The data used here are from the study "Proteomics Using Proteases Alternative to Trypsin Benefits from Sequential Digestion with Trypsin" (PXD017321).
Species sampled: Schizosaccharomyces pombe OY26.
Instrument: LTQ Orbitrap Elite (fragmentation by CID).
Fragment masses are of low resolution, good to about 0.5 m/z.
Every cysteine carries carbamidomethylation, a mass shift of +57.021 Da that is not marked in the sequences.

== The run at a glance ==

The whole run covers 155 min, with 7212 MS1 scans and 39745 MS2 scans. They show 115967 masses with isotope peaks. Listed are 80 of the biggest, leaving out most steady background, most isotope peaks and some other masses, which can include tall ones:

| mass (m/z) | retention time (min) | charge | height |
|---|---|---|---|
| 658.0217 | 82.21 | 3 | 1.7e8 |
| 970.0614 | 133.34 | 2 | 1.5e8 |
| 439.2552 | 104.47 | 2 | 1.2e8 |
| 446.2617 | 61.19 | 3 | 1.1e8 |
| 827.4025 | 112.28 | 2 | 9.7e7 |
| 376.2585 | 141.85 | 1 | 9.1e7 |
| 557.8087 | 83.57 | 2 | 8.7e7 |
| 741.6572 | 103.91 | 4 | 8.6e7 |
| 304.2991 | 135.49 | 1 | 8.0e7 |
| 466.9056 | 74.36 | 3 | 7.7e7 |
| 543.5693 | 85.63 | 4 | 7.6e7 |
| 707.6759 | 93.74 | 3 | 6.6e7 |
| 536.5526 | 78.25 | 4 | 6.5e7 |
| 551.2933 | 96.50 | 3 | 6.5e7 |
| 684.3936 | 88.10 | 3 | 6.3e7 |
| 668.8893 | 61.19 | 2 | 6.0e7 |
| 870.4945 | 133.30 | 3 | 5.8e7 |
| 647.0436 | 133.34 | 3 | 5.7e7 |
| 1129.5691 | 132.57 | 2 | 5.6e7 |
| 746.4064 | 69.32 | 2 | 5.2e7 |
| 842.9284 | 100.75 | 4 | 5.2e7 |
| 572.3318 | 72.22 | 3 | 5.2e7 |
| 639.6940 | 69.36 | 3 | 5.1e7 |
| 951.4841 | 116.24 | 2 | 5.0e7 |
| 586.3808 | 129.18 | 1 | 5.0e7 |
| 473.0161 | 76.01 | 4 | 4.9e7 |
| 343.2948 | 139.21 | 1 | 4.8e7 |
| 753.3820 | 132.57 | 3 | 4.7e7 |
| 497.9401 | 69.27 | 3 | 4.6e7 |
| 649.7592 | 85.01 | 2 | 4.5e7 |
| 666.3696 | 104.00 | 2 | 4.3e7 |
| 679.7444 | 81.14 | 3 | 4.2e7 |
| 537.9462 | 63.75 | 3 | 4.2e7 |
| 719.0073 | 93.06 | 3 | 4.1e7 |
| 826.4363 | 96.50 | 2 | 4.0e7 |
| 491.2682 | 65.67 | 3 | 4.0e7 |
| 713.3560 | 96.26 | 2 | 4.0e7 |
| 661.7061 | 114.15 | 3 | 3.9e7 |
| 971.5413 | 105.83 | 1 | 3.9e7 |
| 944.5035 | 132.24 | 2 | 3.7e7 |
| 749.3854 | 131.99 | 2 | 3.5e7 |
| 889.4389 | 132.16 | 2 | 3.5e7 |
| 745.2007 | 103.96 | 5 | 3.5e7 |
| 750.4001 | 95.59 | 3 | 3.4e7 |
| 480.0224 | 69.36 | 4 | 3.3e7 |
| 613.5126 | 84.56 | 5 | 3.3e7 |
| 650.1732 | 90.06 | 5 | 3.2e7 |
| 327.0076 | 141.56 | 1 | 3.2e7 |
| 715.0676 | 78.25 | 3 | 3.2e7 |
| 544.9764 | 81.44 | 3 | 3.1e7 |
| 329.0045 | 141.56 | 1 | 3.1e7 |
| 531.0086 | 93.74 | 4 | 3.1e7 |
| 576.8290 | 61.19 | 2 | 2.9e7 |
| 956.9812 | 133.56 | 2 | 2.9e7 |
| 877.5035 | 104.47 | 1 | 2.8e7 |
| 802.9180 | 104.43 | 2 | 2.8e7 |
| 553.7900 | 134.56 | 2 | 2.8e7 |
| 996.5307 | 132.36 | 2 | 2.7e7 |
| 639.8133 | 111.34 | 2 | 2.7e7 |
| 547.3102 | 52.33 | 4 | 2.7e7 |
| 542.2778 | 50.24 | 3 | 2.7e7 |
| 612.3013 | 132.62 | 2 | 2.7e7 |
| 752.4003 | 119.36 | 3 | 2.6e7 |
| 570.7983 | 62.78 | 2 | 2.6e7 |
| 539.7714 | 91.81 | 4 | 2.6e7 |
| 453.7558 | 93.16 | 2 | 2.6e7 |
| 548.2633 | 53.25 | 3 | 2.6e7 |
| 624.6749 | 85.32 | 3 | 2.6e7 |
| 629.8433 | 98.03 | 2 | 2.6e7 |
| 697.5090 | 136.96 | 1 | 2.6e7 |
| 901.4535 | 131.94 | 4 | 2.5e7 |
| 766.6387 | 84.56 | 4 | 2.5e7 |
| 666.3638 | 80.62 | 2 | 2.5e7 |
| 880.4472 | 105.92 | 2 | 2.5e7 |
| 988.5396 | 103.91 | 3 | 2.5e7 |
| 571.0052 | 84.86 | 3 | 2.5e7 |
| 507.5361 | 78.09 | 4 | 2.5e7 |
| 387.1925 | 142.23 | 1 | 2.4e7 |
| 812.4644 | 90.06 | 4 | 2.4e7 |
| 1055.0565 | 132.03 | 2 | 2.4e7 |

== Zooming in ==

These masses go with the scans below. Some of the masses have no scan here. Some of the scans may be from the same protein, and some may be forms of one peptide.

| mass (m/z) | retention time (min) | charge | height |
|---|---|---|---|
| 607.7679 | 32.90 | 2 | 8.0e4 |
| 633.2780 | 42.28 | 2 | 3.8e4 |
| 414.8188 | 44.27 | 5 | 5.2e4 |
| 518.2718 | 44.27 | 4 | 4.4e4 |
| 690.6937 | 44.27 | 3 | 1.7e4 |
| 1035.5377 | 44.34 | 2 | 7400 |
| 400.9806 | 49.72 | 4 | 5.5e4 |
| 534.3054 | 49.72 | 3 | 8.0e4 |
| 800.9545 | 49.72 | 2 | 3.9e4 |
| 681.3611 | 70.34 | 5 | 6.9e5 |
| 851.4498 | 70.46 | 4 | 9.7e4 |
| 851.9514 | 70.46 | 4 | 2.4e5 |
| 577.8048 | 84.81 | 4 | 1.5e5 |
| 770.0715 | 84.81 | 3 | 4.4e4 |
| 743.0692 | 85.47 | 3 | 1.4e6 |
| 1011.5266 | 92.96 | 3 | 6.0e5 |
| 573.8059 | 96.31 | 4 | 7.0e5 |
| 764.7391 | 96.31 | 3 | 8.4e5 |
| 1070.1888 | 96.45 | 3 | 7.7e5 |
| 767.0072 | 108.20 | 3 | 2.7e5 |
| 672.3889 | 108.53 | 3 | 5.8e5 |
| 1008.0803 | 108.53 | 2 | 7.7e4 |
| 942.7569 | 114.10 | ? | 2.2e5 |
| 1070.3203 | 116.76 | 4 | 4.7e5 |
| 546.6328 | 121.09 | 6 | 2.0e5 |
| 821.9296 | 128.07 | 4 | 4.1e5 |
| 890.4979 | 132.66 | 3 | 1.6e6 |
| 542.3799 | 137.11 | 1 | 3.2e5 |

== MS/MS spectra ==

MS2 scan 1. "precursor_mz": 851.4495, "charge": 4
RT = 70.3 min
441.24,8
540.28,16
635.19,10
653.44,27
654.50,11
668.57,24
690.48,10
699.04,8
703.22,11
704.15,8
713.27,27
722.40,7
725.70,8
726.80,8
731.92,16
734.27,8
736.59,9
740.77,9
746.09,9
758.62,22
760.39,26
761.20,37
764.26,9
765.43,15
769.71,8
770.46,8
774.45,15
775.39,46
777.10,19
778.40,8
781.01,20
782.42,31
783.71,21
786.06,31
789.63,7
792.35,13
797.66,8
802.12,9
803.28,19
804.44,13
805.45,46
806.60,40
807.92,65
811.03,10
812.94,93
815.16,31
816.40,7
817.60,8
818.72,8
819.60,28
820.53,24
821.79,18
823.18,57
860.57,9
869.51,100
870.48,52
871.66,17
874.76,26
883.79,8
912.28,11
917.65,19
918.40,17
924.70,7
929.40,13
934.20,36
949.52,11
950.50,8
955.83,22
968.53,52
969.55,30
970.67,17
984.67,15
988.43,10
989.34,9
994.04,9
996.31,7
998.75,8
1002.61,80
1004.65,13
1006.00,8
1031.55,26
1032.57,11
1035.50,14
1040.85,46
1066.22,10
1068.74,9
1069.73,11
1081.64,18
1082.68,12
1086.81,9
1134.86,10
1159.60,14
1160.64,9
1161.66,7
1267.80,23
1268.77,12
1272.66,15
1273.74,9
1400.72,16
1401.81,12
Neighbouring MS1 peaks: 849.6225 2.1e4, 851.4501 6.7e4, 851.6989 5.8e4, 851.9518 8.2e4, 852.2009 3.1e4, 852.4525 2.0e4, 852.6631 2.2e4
Marked peaks:
- 441.24: y3
- 540.28: y4
- 653.44: y5
- 782.42: y6
- 869.51: y7
- 968.53: y8
- 1081.64: y9
- 1066.22: y18²⁺
- 805.45: b7
- 1031.55: b9
- 1159.60: b10
- 1272.66: b11
- 1400.72: b12
- 769.71: b13²⁺
- 1004.65: b17²⁺
- 1068.74: b18²⁺
- 765.43: y6-NH3
- 924.70: y16-H2O²⁺
- 1267.80: y11 or b22²⁺
- 654.50: y5 isotope
- 870.48: y7 isotope
- 969.55: y8 isotope
- 1032.57: b9 isotope
- 1082.68: y9 isotope
- 1160.64: b10 isotope
- 1273.74: b11 isotope
- 1401.81: b12 isotope
Suggested sequence: DYAERAVPEQIKHKVNEKGELVSEIVRHE - confident, 99%
From: Adenylyl cyclase-associated protein (cap1, P36621)

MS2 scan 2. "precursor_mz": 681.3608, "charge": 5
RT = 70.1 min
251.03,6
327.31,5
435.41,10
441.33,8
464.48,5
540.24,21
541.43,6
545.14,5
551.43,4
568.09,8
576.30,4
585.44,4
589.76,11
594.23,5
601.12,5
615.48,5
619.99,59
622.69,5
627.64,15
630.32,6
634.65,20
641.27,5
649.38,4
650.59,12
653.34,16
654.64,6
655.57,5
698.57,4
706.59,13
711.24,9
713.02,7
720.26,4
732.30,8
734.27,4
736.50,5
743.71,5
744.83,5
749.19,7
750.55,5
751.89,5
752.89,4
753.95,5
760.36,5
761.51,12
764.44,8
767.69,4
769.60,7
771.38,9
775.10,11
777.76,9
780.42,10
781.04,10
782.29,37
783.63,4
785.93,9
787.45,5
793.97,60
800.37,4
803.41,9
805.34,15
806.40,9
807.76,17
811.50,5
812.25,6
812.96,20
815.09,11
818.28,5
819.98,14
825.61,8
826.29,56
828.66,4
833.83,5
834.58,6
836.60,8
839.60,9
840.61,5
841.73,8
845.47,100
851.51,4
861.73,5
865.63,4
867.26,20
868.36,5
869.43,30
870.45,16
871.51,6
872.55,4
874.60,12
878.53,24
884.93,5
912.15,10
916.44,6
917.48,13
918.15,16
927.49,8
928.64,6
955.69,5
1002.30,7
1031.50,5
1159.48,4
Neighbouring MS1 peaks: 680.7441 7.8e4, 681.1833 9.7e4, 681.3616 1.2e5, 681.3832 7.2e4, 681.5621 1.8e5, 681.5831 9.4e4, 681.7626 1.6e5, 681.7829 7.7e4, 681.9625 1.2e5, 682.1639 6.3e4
Same neutral mass as scan 1, at another charge and at about the same time. Recurring here: that scan's b7, b9, b10, y4, y5, y6 and y7.
Marked peaks:
- 540.24: y4
- 653.34: y5
- 782.29: y6
- 869.43: y7
- 435.41: y7²⁺
- 819.98: y14²⁺
- 711.24: y18³⁺
- 805.34: b7
- 1031.50: b9
- 1159.48: b10
- 845.47: b22³⁺
- 251.03: a2
- 917.48: b24³⁺ or y24-H2O³⁺
- 541.43: y4 isotope
- 806.40: b7 isotope
- 870.45: y7 isotope
Suggested sequence: DYAERAVPEQIKHKVNEKGELVSEIVRHE - confident, 99%
From: Adenylyl cyclase-associated protein (cap1, P36621)

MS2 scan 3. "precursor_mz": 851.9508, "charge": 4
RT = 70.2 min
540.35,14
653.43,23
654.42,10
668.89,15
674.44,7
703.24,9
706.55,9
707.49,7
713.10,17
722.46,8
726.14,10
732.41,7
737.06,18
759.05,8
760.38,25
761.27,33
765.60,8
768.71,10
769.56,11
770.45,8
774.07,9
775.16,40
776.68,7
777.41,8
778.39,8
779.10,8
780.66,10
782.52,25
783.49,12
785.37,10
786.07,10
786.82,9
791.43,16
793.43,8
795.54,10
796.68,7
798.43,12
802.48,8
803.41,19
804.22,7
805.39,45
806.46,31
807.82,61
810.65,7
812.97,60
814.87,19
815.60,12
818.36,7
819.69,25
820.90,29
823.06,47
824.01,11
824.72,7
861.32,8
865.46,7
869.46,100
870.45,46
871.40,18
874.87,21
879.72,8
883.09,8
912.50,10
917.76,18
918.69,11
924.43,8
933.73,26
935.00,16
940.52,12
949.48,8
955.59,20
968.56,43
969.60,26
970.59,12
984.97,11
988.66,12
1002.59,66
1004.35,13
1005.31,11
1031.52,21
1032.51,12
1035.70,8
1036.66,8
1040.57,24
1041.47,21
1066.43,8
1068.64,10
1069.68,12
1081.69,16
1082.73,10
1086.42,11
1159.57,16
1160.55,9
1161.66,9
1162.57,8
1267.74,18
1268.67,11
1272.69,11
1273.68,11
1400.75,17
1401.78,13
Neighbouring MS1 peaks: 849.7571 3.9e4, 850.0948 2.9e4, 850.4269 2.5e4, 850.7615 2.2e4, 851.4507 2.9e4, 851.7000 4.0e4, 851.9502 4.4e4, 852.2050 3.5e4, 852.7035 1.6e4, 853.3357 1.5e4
Marked peaks:
- 540.35: y4
- 653.43: y5
- 782.52: y6
- 869.46: y7
- 968.56: y8
- 1081.69: y9
- 1267.74: y11
- 933.73: y16²⁺
- 805.39: b7
- 1031.52: b9
- 1159.57: b10
- 1272.69: b11
- 1400.75: b12
- 769.56: b13²⁺
- 883.09: b15²⁺
- 1068.64: b18²⁺
- 775.16: b20³⁺
- 777.41: a7
- 654.42: y5 isotope
- 783.49: y6 isotope
- 870.45: y7 isotope
- 969.60: y8 isotope
- 1032.51: b9 isotope
- 1082.73: y9 isotope
- 1160.55: b10 isotope
- 1268.67: y11 isotope
- 1273.68: b11 isotope
- 1401.78: b12 isotope
Suggested sequence: DYAERAVPEQIKHKVNEKGELVSEIVRHE as its M+2 isotope - confident, 98%
From: Adenylyl cyclase-associated protein (cap1, P36621)

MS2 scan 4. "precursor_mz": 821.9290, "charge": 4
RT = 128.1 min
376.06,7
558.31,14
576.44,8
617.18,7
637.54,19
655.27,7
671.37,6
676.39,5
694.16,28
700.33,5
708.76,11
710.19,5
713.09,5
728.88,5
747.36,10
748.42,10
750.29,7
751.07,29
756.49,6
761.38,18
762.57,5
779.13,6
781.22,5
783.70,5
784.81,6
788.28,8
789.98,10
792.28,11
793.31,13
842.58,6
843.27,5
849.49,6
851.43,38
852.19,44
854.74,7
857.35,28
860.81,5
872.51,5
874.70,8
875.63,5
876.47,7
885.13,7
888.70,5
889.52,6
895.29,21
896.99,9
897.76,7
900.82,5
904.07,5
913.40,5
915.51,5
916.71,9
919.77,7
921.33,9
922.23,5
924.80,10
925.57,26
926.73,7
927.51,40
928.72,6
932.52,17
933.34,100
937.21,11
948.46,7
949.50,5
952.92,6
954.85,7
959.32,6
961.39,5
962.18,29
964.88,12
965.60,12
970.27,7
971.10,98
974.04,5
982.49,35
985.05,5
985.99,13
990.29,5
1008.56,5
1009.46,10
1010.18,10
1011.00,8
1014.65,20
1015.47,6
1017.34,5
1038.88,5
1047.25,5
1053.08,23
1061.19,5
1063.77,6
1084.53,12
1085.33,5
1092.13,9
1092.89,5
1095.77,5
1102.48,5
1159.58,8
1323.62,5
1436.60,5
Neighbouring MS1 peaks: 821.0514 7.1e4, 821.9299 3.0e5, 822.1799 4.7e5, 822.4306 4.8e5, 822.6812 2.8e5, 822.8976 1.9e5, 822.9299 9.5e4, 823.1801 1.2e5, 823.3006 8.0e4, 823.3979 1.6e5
Marked peaks:
- 676.39: y6
- 747.36: y7
- 876.47: y8
- 637.54: y11²⁺
- 694.16: y12²⁺
- 851.43: y15²⁺
- 982.49: y17²⁺
- 1063.77: y18²⁺
- 1092.13: y19²⁺
- 857.35: y22³⁺
- 376.06: b3
- 872.51: b7
- 1102.48: b9
- 1159.58: b10
- 1436.60: b12
- 1084.53: b9-H2O
- 792.28: b13²⁺ or y14-H2O²⁺
Suggested sequence: [+42.0106]-SDMINIRETGYNFTTILKRLEAATSRLE - confident, 99%
From: Adenylyl cyclase-associated protein (cap1, P36621)

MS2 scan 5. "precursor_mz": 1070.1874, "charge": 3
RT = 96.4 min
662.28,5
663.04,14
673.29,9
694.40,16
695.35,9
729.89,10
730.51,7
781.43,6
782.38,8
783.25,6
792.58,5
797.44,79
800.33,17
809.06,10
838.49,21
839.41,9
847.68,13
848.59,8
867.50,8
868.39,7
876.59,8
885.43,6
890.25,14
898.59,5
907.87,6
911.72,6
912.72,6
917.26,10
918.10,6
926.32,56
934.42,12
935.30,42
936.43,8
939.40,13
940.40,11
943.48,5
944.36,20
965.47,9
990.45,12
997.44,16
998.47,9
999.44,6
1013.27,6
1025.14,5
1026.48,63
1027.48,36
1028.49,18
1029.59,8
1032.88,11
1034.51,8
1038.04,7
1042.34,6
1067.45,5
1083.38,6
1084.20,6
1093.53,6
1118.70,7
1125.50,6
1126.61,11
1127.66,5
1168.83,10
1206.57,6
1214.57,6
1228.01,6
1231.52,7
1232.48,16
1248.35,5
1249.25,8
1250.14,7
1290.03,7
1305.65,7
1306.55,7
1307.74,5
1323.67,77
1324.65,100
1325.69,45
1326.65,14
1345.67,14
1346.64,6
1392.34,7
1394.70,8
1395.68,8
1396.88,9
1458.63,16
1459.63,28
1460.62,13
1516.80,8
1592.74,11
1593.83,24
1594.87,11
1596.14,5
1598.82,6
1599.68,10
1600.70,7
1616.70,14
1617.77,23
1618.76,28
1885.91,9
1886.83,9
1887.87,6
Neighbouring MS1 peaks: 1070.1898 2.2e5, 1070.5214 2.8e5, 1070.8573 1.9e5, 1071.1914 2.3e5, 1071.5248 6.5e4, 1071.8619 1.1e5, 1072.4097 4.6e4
Marked peaks:
- 694.40: y7
- 781.43: y8
- 838.49: y9
- 939.40: y10
- 1026.48: y11
- 1125.50: y12
- 1323.67: y14
- 1394.70: y15
- 1592.74: y17
- 847.68: y18²⁺
- 997.44: b9
- 1231.52: b11
- 1345.67: b12
- 673.29: b12²⁺
- 1458.63: b13
- 729.89: b13²⁺
- 1616.70: b15
- 809.06: b15²⁺
- 907.87: b17²⁺
- 1885.91: b18
- 943.48: b18²⁺
- 1306.55: b26²⁺
- 1305.65: y14-H2O
- 1067.45: b10-NH3
- 1599.68: b15-NH3
- 934.42: b18-H2O²⁺
- 1126.61: b22-H2O²⁺
- 1249.25: b25-H2O²⁺
- 695.35: y7 isotope
- 839.41: y9 isotope
- 998.47: b9 isotope
- 1027.48: y11 isotope
- 1346.64: b12 isotope
- 1395.68: y15 isotope
- 1600.70: b15-NH3 isotope
- 1886.83: b18 isotope
Suggested sequence: DSNSQTHNISFNIGTPTAPTVSTGSPAVASLH - confident, 99%
From: Adenylyl cyclase-associated protein (cap1, P36621)

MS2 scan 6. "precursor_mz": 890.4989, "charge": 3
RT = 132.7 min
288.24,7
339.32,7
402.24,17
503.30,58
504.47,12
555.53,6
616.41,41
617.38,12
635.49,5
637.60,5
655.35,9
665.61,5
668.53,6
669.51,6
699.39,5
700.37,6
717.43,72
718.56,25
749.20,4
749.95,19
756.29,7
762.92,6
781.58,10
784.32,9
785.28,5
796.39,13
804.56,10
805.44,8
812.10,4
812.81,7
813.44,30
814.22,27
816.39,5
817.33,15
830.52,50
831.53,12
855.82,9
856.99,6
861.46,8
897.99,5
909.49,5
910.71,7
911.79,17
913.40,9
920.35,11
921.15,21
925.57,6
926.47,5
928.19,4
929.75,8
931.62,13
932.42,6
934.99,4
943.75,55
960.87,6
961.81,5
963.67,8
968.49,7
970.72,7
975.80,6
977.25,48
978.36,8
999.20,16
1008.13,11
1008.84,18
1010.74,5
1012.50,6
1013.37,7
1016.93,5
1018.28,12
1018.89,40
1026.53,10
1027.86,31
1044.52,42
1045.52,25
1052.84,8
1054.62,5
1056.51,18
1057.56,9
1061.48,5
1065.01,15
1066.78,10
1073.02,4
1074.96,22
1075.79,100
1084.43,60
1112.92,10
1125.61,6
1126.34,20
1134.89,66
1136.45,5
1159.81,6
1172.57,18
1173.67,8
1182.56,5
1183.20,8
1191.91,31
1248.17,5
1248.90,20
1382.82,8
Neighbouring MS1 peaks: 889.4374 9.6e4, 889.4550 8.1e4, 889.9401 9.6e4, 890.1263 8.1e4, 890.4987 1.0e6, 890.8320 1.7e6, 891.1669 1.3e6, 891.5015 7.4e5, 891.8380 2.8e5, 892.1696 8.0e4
Marked peaks:
- 288.24: y2
- 402.24: y3
- 503.30: y4
- 616.41: y5
- 717.43: y6
- 830.52: y7
- 1159.81: y10
- 943.75: y16²⁺
- 1008.13: y17²⁺
- 1065.01: y18²⁺
- 655.35: b6
- 784.32: b7
- 1044.52: b9
- 1172.57: b10
- 920.35: b16²⁺
- 977.25: b17²⁺
- 1027.86: b18²⁺
- 1084.43: b19²⁺
- 1134.89: b20²⁺
- 1191.91: b21²⁺
- 1248.17: b22²⁺
- 699.39: y6-H2O
- 700.37: y6-NH3
- 925.57: y8-H2O
- 1054.62: y9-H2O
- 804.56: y14-H2O²⁺
- 999.20: y17-H2O²⁺
- 913.40: b8-H2O
- 1026.53: b9-H2O
- 813.44: y14²⁺ or y7-NH3
- 1382.82: b12 or y12-H2O
- 504.47: y4 isotope
- 617.38: y5 isotope
- 718.56: y6 isotope
- 785.28: b7 isotope
- 831.53: y7 isotope
- 1045.52: b9 isotope
- 1173.67: b10 isotope
Suggested sequence: DSPELLEFLKPIQSELLTITNIR - confident, 99%
From: Adenylyl cyclase-associated protein (cap1, P36621)

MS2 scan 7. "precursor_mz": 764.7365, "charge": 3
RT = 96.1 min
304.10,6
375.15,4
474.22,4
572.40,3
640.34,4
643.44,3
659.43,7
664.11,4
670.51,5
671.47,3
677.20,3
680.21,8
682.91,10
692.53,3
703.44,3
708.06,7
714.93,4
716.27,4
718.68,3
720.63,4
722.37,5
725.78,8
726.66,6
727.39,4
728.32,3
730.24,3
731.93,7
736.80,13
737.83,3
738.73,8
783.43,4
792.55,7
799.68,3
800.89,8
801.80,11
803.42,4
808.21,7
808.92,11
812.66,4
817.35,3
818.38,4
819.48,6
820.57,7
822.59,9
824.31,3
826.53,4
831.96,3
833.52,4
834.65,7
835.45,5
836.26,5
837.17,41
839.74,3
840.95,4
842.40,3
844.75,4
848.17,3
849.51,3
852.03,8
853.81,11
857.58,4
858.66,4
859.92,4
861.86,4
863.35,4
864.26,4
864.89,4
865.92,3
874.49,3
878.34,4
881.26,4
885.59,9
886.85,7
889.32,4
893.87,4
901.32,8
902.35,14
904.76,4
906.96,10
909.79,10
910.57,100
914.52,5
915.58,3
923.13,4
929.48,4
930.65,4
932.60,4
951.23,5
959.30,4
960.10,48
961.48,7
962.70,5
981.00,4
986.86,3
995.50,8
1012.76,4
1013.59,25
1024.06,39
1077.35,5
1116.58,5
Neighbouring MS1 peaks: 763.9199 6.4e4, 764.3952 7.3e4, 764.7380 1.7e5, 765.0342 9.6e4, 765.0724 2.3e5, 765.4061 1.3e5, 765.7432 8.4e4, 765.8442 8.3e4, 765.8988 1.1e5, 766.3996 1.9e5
Marked peaks:
- 572.40: y5
- 659.43: y6
- 1116.58: y11
- 736.80: y14²⁺
- 800.89: y15²⁺
- 909.79: y17²⁺
- 995.50: y19²⁺
- 682.91: y20³⁺
- 304.10: b3
- 375.15: b4
- 474.22: b5
- 901.32: y17-H2O²⁺ or y17-NH3²⁺
- 1024.06: b20²⁺ or y20²⁺
Suggested sequence: DMGAVFAEINKGEGITSGLRKV - confident, 99%
From: Adenylyl cyclase-associated protein (cap1, P36621)

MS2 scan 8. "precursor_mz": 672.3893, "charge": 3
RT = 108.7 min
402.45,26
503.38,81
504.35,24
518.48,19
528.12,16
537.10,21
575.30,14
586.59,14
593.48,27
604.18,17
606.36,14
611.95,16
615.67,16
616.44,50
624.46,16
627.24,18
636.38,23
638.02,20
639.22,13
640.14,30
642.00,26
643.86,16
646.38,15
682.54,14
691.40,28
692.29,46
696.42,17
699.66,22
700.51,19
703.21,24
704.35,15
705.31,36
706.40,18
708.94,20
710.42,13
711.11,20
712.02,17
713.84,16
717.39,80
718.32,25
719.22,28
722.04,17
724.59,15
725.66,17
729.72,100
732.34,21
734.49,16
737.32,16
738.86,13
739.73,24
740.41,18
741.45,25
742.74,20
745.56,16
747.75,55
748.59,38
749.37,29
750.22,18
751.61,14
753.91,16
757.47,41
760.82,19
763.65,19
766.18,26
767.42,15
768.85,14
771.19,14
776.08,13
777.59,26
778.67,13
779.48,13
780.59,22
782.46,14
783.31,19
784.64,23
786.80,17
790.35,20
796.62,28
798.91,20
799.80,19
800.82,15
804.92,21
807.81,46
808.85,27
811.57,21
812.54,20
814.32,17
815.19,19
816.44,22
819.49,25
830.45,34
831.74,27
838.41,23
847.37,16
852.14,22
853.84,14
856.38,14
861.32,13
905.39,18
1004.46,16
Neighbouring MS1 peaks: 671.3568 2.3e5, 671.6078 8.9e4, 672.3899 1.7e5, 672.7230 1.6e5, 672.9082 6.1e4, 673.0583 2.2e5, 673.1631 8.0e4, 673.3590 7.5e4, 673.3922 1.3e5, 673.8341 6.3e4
Compared with scan 6, this peptide measures about 654.33 Da lighter. The peaks in common include that scan's y4, y5, y6 and y7. Moved by the same mass, divided by the ion's charge: that scan's b10 to 518.48 (b4 here), b16²⁺ to 593.48 (b10²⁺ here), b20²⁺ to 807.81 (b14²⁺ here).
Marked peaks:
- 503.38: y4
- 616.44: y5
- 717.39: y6
- 830.45: y7
- 518.48: b4
- 593.48: b10²⁺
- 807.81: b14²⁺
- 504.35: y4 isotope
- 718.32: y6 isotope
Suggested sequence: EFLKPIQSELLTITNIR - confident, 99%
From: Adenylyl cyclase-associated protein (cap1, P36621)

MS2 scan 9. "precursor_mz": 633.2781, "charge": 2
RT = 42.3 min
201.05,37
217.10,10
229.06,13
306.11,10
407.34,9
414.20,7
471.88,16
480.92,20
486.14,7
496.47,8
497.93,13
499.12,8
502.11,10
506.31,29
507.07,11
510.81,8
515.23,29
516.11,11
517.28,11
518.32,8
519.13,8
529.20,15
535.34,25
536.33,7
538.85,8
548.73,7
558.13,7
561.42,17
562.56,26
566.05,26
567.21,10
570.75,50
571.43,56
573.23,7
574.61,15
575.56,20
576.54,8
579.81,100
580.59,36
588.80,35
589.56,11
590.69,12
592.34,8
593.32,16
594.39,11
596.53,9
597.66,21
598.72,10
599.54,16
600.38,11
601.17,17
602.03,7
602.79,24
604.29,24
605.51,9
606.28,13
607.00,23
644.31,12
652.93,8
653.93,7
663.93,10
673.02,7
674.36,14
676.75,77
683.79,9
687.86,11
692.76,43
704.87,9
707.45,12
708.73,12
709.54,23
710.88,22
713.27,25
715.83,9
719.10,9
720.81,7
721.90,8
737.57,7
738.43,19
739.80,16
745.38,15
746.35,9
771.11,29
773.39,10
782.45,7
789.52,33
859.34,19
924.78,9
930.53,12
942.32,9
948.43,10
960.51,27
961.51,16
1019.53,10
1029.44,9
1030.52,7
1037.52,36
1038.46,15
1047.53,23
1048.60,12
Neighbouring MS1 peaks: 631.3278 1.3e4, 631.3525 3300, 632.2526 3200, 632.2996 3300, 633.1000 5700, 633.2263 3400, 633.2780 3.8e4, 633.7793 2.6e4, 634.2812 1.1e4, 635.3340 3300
Marked peaks:
- 306.11: y3
- 407.34: y4
- 737.57: y7
- 1037.52: y10
- 229.06: b2
- 414.20: b4
- 529.20: b5
- 644.31: b6
- 745.38: b7
- 859.34: b8
- 960.51: b9
- 1047.53: b10
- 588.80: b11²⁺
- 1029.44: b10-H2O
- 201.05: a2
- 746.35: b7 isotope
- 961.51: b9 isotope
- 1038.46: y10 isotope
- 1048.60: b10 isotope
Suggested sequence: DIGKDDTNTSEA - confident, 99%
From: tRNA (guanine(9)-N1)-methyltransferase (trm10, O14214)

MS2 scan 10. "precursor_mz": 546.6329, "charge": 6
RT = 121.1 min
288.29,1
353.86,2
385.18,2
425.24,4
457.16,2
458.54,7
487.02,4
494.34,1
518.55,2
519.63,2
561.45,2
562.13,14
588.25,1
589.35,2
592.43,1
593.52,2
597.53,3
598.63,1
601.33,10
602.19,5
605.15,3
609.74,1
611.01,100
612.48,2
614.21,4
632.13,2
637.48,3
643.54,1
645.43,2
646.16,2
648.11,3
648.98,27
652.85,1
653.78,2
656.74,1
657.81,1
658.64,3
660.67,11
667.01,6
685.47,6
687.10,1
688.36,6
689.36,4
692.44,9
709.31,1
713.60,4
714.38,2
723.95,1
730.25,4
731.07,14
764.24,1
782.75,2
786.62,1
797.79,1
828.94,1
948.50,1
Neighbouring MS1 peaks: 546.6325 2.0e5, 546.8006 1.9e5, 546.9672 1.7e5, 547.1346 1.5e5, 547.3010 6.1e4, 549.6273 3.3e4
Marked peaks: -
Suggested sequence: no confident match

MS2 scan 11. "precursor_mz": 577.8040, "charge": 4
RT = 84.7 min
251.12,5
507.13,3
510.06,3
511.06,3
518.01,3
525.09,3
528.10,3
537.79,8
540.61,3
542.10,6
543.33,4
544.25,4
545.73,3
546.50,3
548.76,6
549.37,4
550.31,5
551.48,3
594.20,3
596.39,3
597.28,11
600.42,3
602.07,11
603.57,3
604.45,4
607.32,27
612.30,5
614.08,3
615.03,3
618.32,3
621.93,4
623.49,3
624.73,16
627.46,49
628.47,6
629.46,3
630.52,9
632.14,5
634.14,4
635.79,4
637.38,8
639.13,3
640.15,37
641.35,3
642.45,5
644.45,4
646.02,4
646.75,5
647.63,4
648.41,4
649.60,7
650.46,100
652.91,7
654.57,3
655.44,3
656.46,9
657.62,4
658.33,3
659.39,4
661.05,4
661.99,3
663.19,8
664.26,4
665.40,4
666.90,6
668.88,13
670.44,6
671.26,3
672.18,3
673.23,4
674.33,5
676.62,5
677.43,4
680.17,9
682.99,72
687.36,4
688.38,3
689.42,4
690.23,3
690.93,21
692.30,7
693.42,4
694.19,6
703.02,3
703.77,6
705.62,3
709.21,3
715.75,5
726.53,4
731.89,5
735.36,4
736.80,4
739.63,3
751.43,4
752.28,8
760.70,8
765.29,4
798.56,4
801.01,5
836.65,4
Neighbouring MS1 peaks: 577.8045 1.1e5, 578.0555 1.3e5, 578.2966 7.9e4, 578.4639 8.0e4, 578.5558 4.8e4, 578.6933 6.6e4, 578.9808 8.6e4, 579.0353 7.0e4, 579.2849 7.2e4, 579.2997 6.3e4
Marked peaks:
- 659.39: y6
- 680.17: y13²⁺
- 607.32: y17³⁺
- 640.15: y18³⁺
- 682.99: y20³⁺
- 637.38: b6
- 597.28: b11²⁺
Suggested sequence: DM[+15.9949]GAVFAEINKGEGITSGLRKV - confident, 99%
From: Adenylyl cyclase-associated protein (cap1, P36621)

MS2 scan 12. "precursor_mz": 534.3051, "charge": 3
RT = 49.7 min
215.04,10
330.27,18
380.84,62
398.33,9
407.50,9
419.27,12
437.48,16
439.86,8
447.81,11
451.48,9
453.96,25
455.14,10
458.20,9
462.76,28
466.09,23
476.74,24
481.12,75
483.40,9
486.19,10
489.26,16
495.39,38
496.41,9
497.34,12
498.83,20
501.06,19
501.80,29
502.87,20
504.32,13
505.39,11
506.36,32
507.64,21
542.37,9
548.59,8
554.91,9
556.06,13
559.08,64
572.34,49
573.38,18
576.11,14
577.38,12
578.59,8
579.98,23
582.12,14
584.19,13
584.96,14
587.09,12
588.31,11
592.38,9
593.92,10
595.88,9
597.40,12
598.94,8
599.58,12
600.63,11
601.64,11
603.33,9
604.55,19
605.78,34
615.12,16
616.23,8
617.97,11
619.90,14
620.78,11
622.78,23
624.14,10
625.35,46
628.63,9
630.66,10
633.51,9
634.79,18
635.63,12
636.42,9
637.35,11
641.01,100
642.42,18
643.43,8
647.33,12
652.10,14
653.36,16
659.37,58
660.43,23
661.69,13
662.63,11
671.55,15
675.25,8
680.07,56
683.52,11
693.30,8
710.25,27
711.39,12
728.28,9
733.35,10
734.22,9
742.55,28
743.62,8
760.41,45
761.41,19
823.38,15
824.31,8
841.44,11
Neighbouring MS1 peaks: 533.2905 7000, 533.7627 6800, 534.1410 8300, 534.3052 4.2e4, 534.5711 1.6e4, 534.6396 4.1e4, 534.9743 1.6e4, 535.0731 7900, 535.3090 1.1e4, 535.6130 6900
Marked peaks:
- 572.34: y5
- 659.37: y6
- 760.41: y7
- 380.84: y7²⁺
- 437.48: y8²⁺
- 559.08: y11²⁺
- 680.07: y13²⁺
- 542.37: b5
- 728.28: b7
- 841.44: b8
- 742.55: b14²⁺
- 495.39: b14³⁺
- 506.36: b10-H2O²⁺
- 573.38: y5 isotope
- 660.43: y6 isotope
- 761.41: y7 isotope
Suggested sequence: EINKGEGITSGLRKV - confident, 99%
From: Adenylyl cyclase-associated protein (cap1, P36621)

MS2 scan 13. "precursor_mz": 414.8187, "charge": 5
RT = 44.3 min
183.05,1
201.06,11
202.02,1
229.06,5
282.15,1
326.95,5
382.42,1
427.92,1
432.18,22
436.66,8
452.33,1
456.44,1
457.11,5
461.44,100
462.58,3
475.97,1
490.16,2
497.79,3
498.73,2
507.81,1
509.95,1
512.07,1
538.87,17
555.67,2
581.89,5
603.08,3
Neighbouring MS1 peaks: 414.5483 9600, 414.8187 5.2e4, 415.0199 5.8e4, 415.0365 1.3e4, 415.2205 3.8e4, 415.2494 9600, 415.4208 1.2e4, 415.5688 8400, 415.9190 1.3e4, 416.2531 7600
Marked peaks:
- 326.95: y5²⁺
- 497.79: y8²⁺
- 603.08: y10²⁺
- 581.89: y15³⁺
- 229.06: b2
- 457.11: b4
- 201.06: a2
- 538.87: b10²⁺ or y14³⁺
Suggested sequence: DLVESGHKPLPNMHRPSR - fairly confident, 90%
From: Adenylyl cyclase-associated protein (cap1, P36621)

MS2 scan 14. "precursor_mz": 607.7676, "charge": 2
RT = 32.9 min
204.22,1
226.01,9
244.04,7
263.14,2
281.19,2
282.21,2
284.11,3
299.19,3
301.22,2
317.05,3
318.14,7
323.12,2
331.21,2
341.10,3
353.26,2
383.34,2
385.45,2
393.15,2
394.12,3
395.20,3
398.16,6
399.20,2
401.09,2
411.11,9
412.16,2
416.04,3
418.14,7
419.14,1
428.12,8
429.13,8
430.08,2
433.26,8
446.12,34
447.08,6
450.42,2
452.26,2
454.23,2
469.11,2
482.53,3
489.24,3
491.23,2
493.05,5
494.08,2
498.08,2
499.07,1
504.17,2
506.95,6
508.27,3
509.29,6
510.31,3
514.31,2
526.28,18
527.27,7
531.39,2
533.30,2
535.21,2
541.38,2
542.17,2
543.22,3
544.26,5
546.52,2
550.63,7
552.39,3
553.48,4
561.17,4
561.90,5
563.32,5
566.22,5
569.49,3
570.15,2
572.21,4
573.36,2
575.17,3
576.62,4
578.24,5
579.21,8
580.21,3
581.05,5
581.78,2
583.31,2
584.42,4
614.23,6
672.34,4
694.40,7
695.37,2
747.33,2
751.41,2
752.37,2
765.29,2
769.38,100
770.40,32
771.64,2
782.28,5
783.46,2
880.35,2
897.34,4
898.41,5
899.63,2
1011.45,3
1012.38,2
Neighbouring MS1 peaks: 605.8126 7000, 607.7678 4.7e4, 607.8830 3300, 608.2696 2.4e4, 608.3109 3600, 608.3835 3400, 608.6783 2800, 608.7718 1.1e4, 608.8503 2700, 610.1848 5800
Marked peaks:
- 318.14: y3
- 433.26: y4
- 504.17: y5
- 672.34: y7
- 769.38: y8
- 898.41: y9
- 317.05: b3
- 446.12: b4
- 543.22: b5
- 614.23: b6
- 782.28: b8
- 897.34: b9
- 1011.45: b10
- 751.41: y8-H2O
- 299.19: b3-H2O
- 428.12: b4-H2O
- 526.28: b5-NH3
- 765.29: b8-NH3
- 418.14: a4
- 447.08: b4 isotope
- 527.27: b5-NH3 isotope
- 770.40: y8 isotope
- 783.46: b8 isotope
- 1012.38: b10 isotope
Suggested sequence: DSNEPAPADNKG - confident, 99%
From: Adenylyl cyclase-associated protein (cap1, P36621)

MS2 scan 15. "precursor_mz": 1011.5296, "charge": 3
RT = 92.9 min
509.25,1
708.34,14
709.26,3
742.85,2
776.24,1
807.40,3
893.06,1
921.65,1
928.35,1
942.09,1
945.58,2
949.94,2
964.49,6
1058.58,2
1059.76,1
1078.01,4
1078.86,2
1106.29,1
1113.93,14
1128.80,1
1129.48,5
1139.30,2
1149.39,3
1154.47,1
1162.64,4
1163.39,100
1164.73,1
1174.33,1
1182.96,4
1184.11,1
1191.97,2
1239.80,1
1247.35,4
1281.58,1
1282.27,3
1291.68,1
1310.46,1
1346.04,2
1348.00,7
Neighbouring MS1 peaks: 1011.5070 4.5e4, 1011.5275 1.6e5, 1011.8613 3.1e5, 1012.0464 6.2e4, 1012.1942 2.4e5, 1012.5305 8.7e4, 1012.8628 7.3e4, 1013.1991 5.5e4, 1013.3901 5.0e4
Marked peaks:
- 708.34: y7
- 807.40: y8
- 1182.96: y23²⁺
- 964.49: b19²⁺
- 1078.01: b21²⁺
- 1113.93: b22²⁺
- 1163.39: b23²⁺
- 1247.35: b25²⁺
- 709.26: y7 isotope
Suggested sequence: DQVAAAISPRNRSLTSTSAVEAVPASISAY - fairly confident, 90%
From: Adenylyl cyclase-associated protein (cap1, P36621)

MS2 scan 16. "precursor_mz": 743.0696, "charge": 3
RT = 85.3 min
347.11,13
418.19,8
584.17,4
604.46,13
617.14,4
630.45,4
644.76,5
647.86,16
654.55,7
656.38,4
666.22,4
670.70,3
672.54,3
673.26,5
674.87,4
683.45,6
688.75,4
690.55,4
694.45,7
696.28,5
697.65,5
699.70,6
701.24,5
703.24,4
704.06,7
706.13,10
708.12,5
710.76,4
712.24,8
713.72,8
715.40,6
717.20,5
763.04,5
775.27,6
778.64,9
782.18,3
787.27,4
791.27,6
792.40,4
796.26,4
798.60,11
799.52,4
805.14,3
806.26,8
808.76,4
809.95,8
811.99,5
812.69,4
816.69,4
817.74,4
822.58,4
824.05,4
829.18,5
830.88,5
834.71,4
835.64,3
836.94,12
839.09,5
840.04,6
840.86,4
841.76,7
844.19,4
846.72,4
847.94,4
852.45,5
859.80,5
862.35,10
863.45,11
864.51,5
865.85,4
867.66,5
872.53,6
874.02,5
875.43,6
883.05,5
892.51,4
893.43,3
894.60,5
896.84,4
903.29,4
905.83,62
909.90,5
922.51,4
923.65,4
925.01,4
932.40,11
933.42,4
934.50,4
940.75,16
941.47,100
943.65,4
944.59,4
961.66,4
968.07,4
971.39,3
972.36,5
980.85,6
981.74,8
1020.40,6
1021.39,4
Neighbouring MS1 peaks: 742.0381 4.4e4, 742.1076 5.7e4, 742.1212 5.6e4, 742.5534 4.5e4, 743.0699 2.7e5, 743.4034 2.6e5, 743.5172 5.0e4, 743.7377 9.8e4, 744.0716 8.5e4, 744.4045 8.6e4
Marked peaks:
- 347.11: y4
- 418.19: y5
- 862.35: y9
- 1020.40: y11
- 604.46: b12²⁺
- 647.86: b13²⁺
- 905.83: b18²⁺
- 941.47: b19²⁺
- 932.40: b19-H2O²⁺ or b19-NH3²⁺
- 1021.39: y11 isotope
Suggested sequence: DAVPLKTALANLSASKTQAPSSG - confident, 99%
From: Adenylyl cyclase-associated protein (cap1, P36621)

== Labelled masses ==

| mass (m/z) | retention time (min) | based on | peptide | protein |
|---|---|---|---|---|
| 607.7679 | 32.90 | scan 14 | DSNEPAPADNKG | cap1 |
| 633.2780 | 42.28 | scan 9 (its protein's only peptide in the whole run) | DIGKDDTNTSEA | trm10 (rests on one peptide) |
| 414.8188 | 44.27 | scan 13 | DLVESGHKPLPNMHRPSR | cap1 |
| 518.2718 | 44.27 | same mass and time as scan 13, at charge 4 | DLVESGHKPLPNMHRPSR | cap1 |
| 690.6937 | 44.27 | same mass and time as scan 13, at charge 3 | DLVESGHKPLPNMHRPSR | cap1 |
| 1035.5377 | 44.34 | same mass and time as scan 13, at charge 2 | DLVESGHKPLPNMHRPSR | cap1 |
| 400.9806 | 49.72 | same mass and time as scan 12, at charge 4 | EINKGEGITSGLRKV | cap1 |
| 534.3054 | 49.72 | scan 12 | EINKGEGITSGLRKV | cap1 |
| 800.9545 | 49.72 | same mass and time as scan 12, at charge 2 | EINKGEGITSGLRKV | cap1 |
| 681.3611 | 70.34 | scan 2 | DYAERAVPEQIKHKVNEKGELVSEIVRHE | cap1 |
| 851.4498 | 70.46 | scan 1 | DYAERAVPEQIKHKVNEKGELVSEIVRHE | cap1 |
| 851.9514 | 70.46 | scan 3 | DYAERAVPEQIKHKVNEKGELVSEIVRHE as its M+2 isotope | cap1 |
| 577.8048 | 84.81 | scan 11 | DM[+15.9949]GAVFAEINKGEGITSGLRKV | cap1 |
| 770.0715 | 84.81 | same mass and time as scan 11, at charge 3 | DM[+15.9949]GAVFAEINKGEGITSGLRKV | cap1 |
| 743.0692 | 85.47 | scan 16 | DAVPLKTALANLSASKTQAPSSG | cap1 |
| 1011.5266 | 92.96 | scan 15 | DQVAAAISPRNRSLTSTSAVEAVPASISAY | cap1 |
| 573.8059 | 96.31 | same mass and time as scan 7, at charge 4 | DMGAVFAEINKGEGITSGLRKV | cap1 |
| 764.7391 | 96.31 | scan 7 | DMGAVFAEINKGEGITSGLRKV | cap1 |
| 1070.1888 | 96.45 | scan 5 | DSNSQTHNISFNIGTPTAPTVSTGSPAVASLH | cap1 |
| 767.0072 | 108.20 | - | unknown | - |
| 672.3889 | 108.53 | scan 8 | EFLKPIQSELLTITNIR | cap1 |
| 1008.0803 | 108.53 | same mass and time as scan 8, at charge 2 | EFLKPIQSELLTITNIR | cap1 |
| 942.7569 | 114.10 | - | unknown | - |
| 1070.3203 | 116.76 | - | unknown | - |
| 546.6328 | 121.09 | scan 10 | unknown | - |
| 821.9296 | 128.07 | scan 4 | [+42.0106]-SDMINIRETGYNFTTILKRLEAATSRLE | cap1 |
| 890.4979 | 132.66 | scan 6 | DSPELLEFLKPIQSELLTITNIR | cap1 |
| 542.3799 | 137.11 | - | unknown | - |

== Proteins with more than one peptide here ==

- Scans 1, 2, 3, 4, 5, 6, 7, 8, 11, 12, 13, 14, 15 and 16: 11 peptides of Adenylyl cyclase-associated protein (cap1, P36621). These scans cover residues 2-109, 161-183, 276-298, 321-354 and 523-551 of its 551 residues.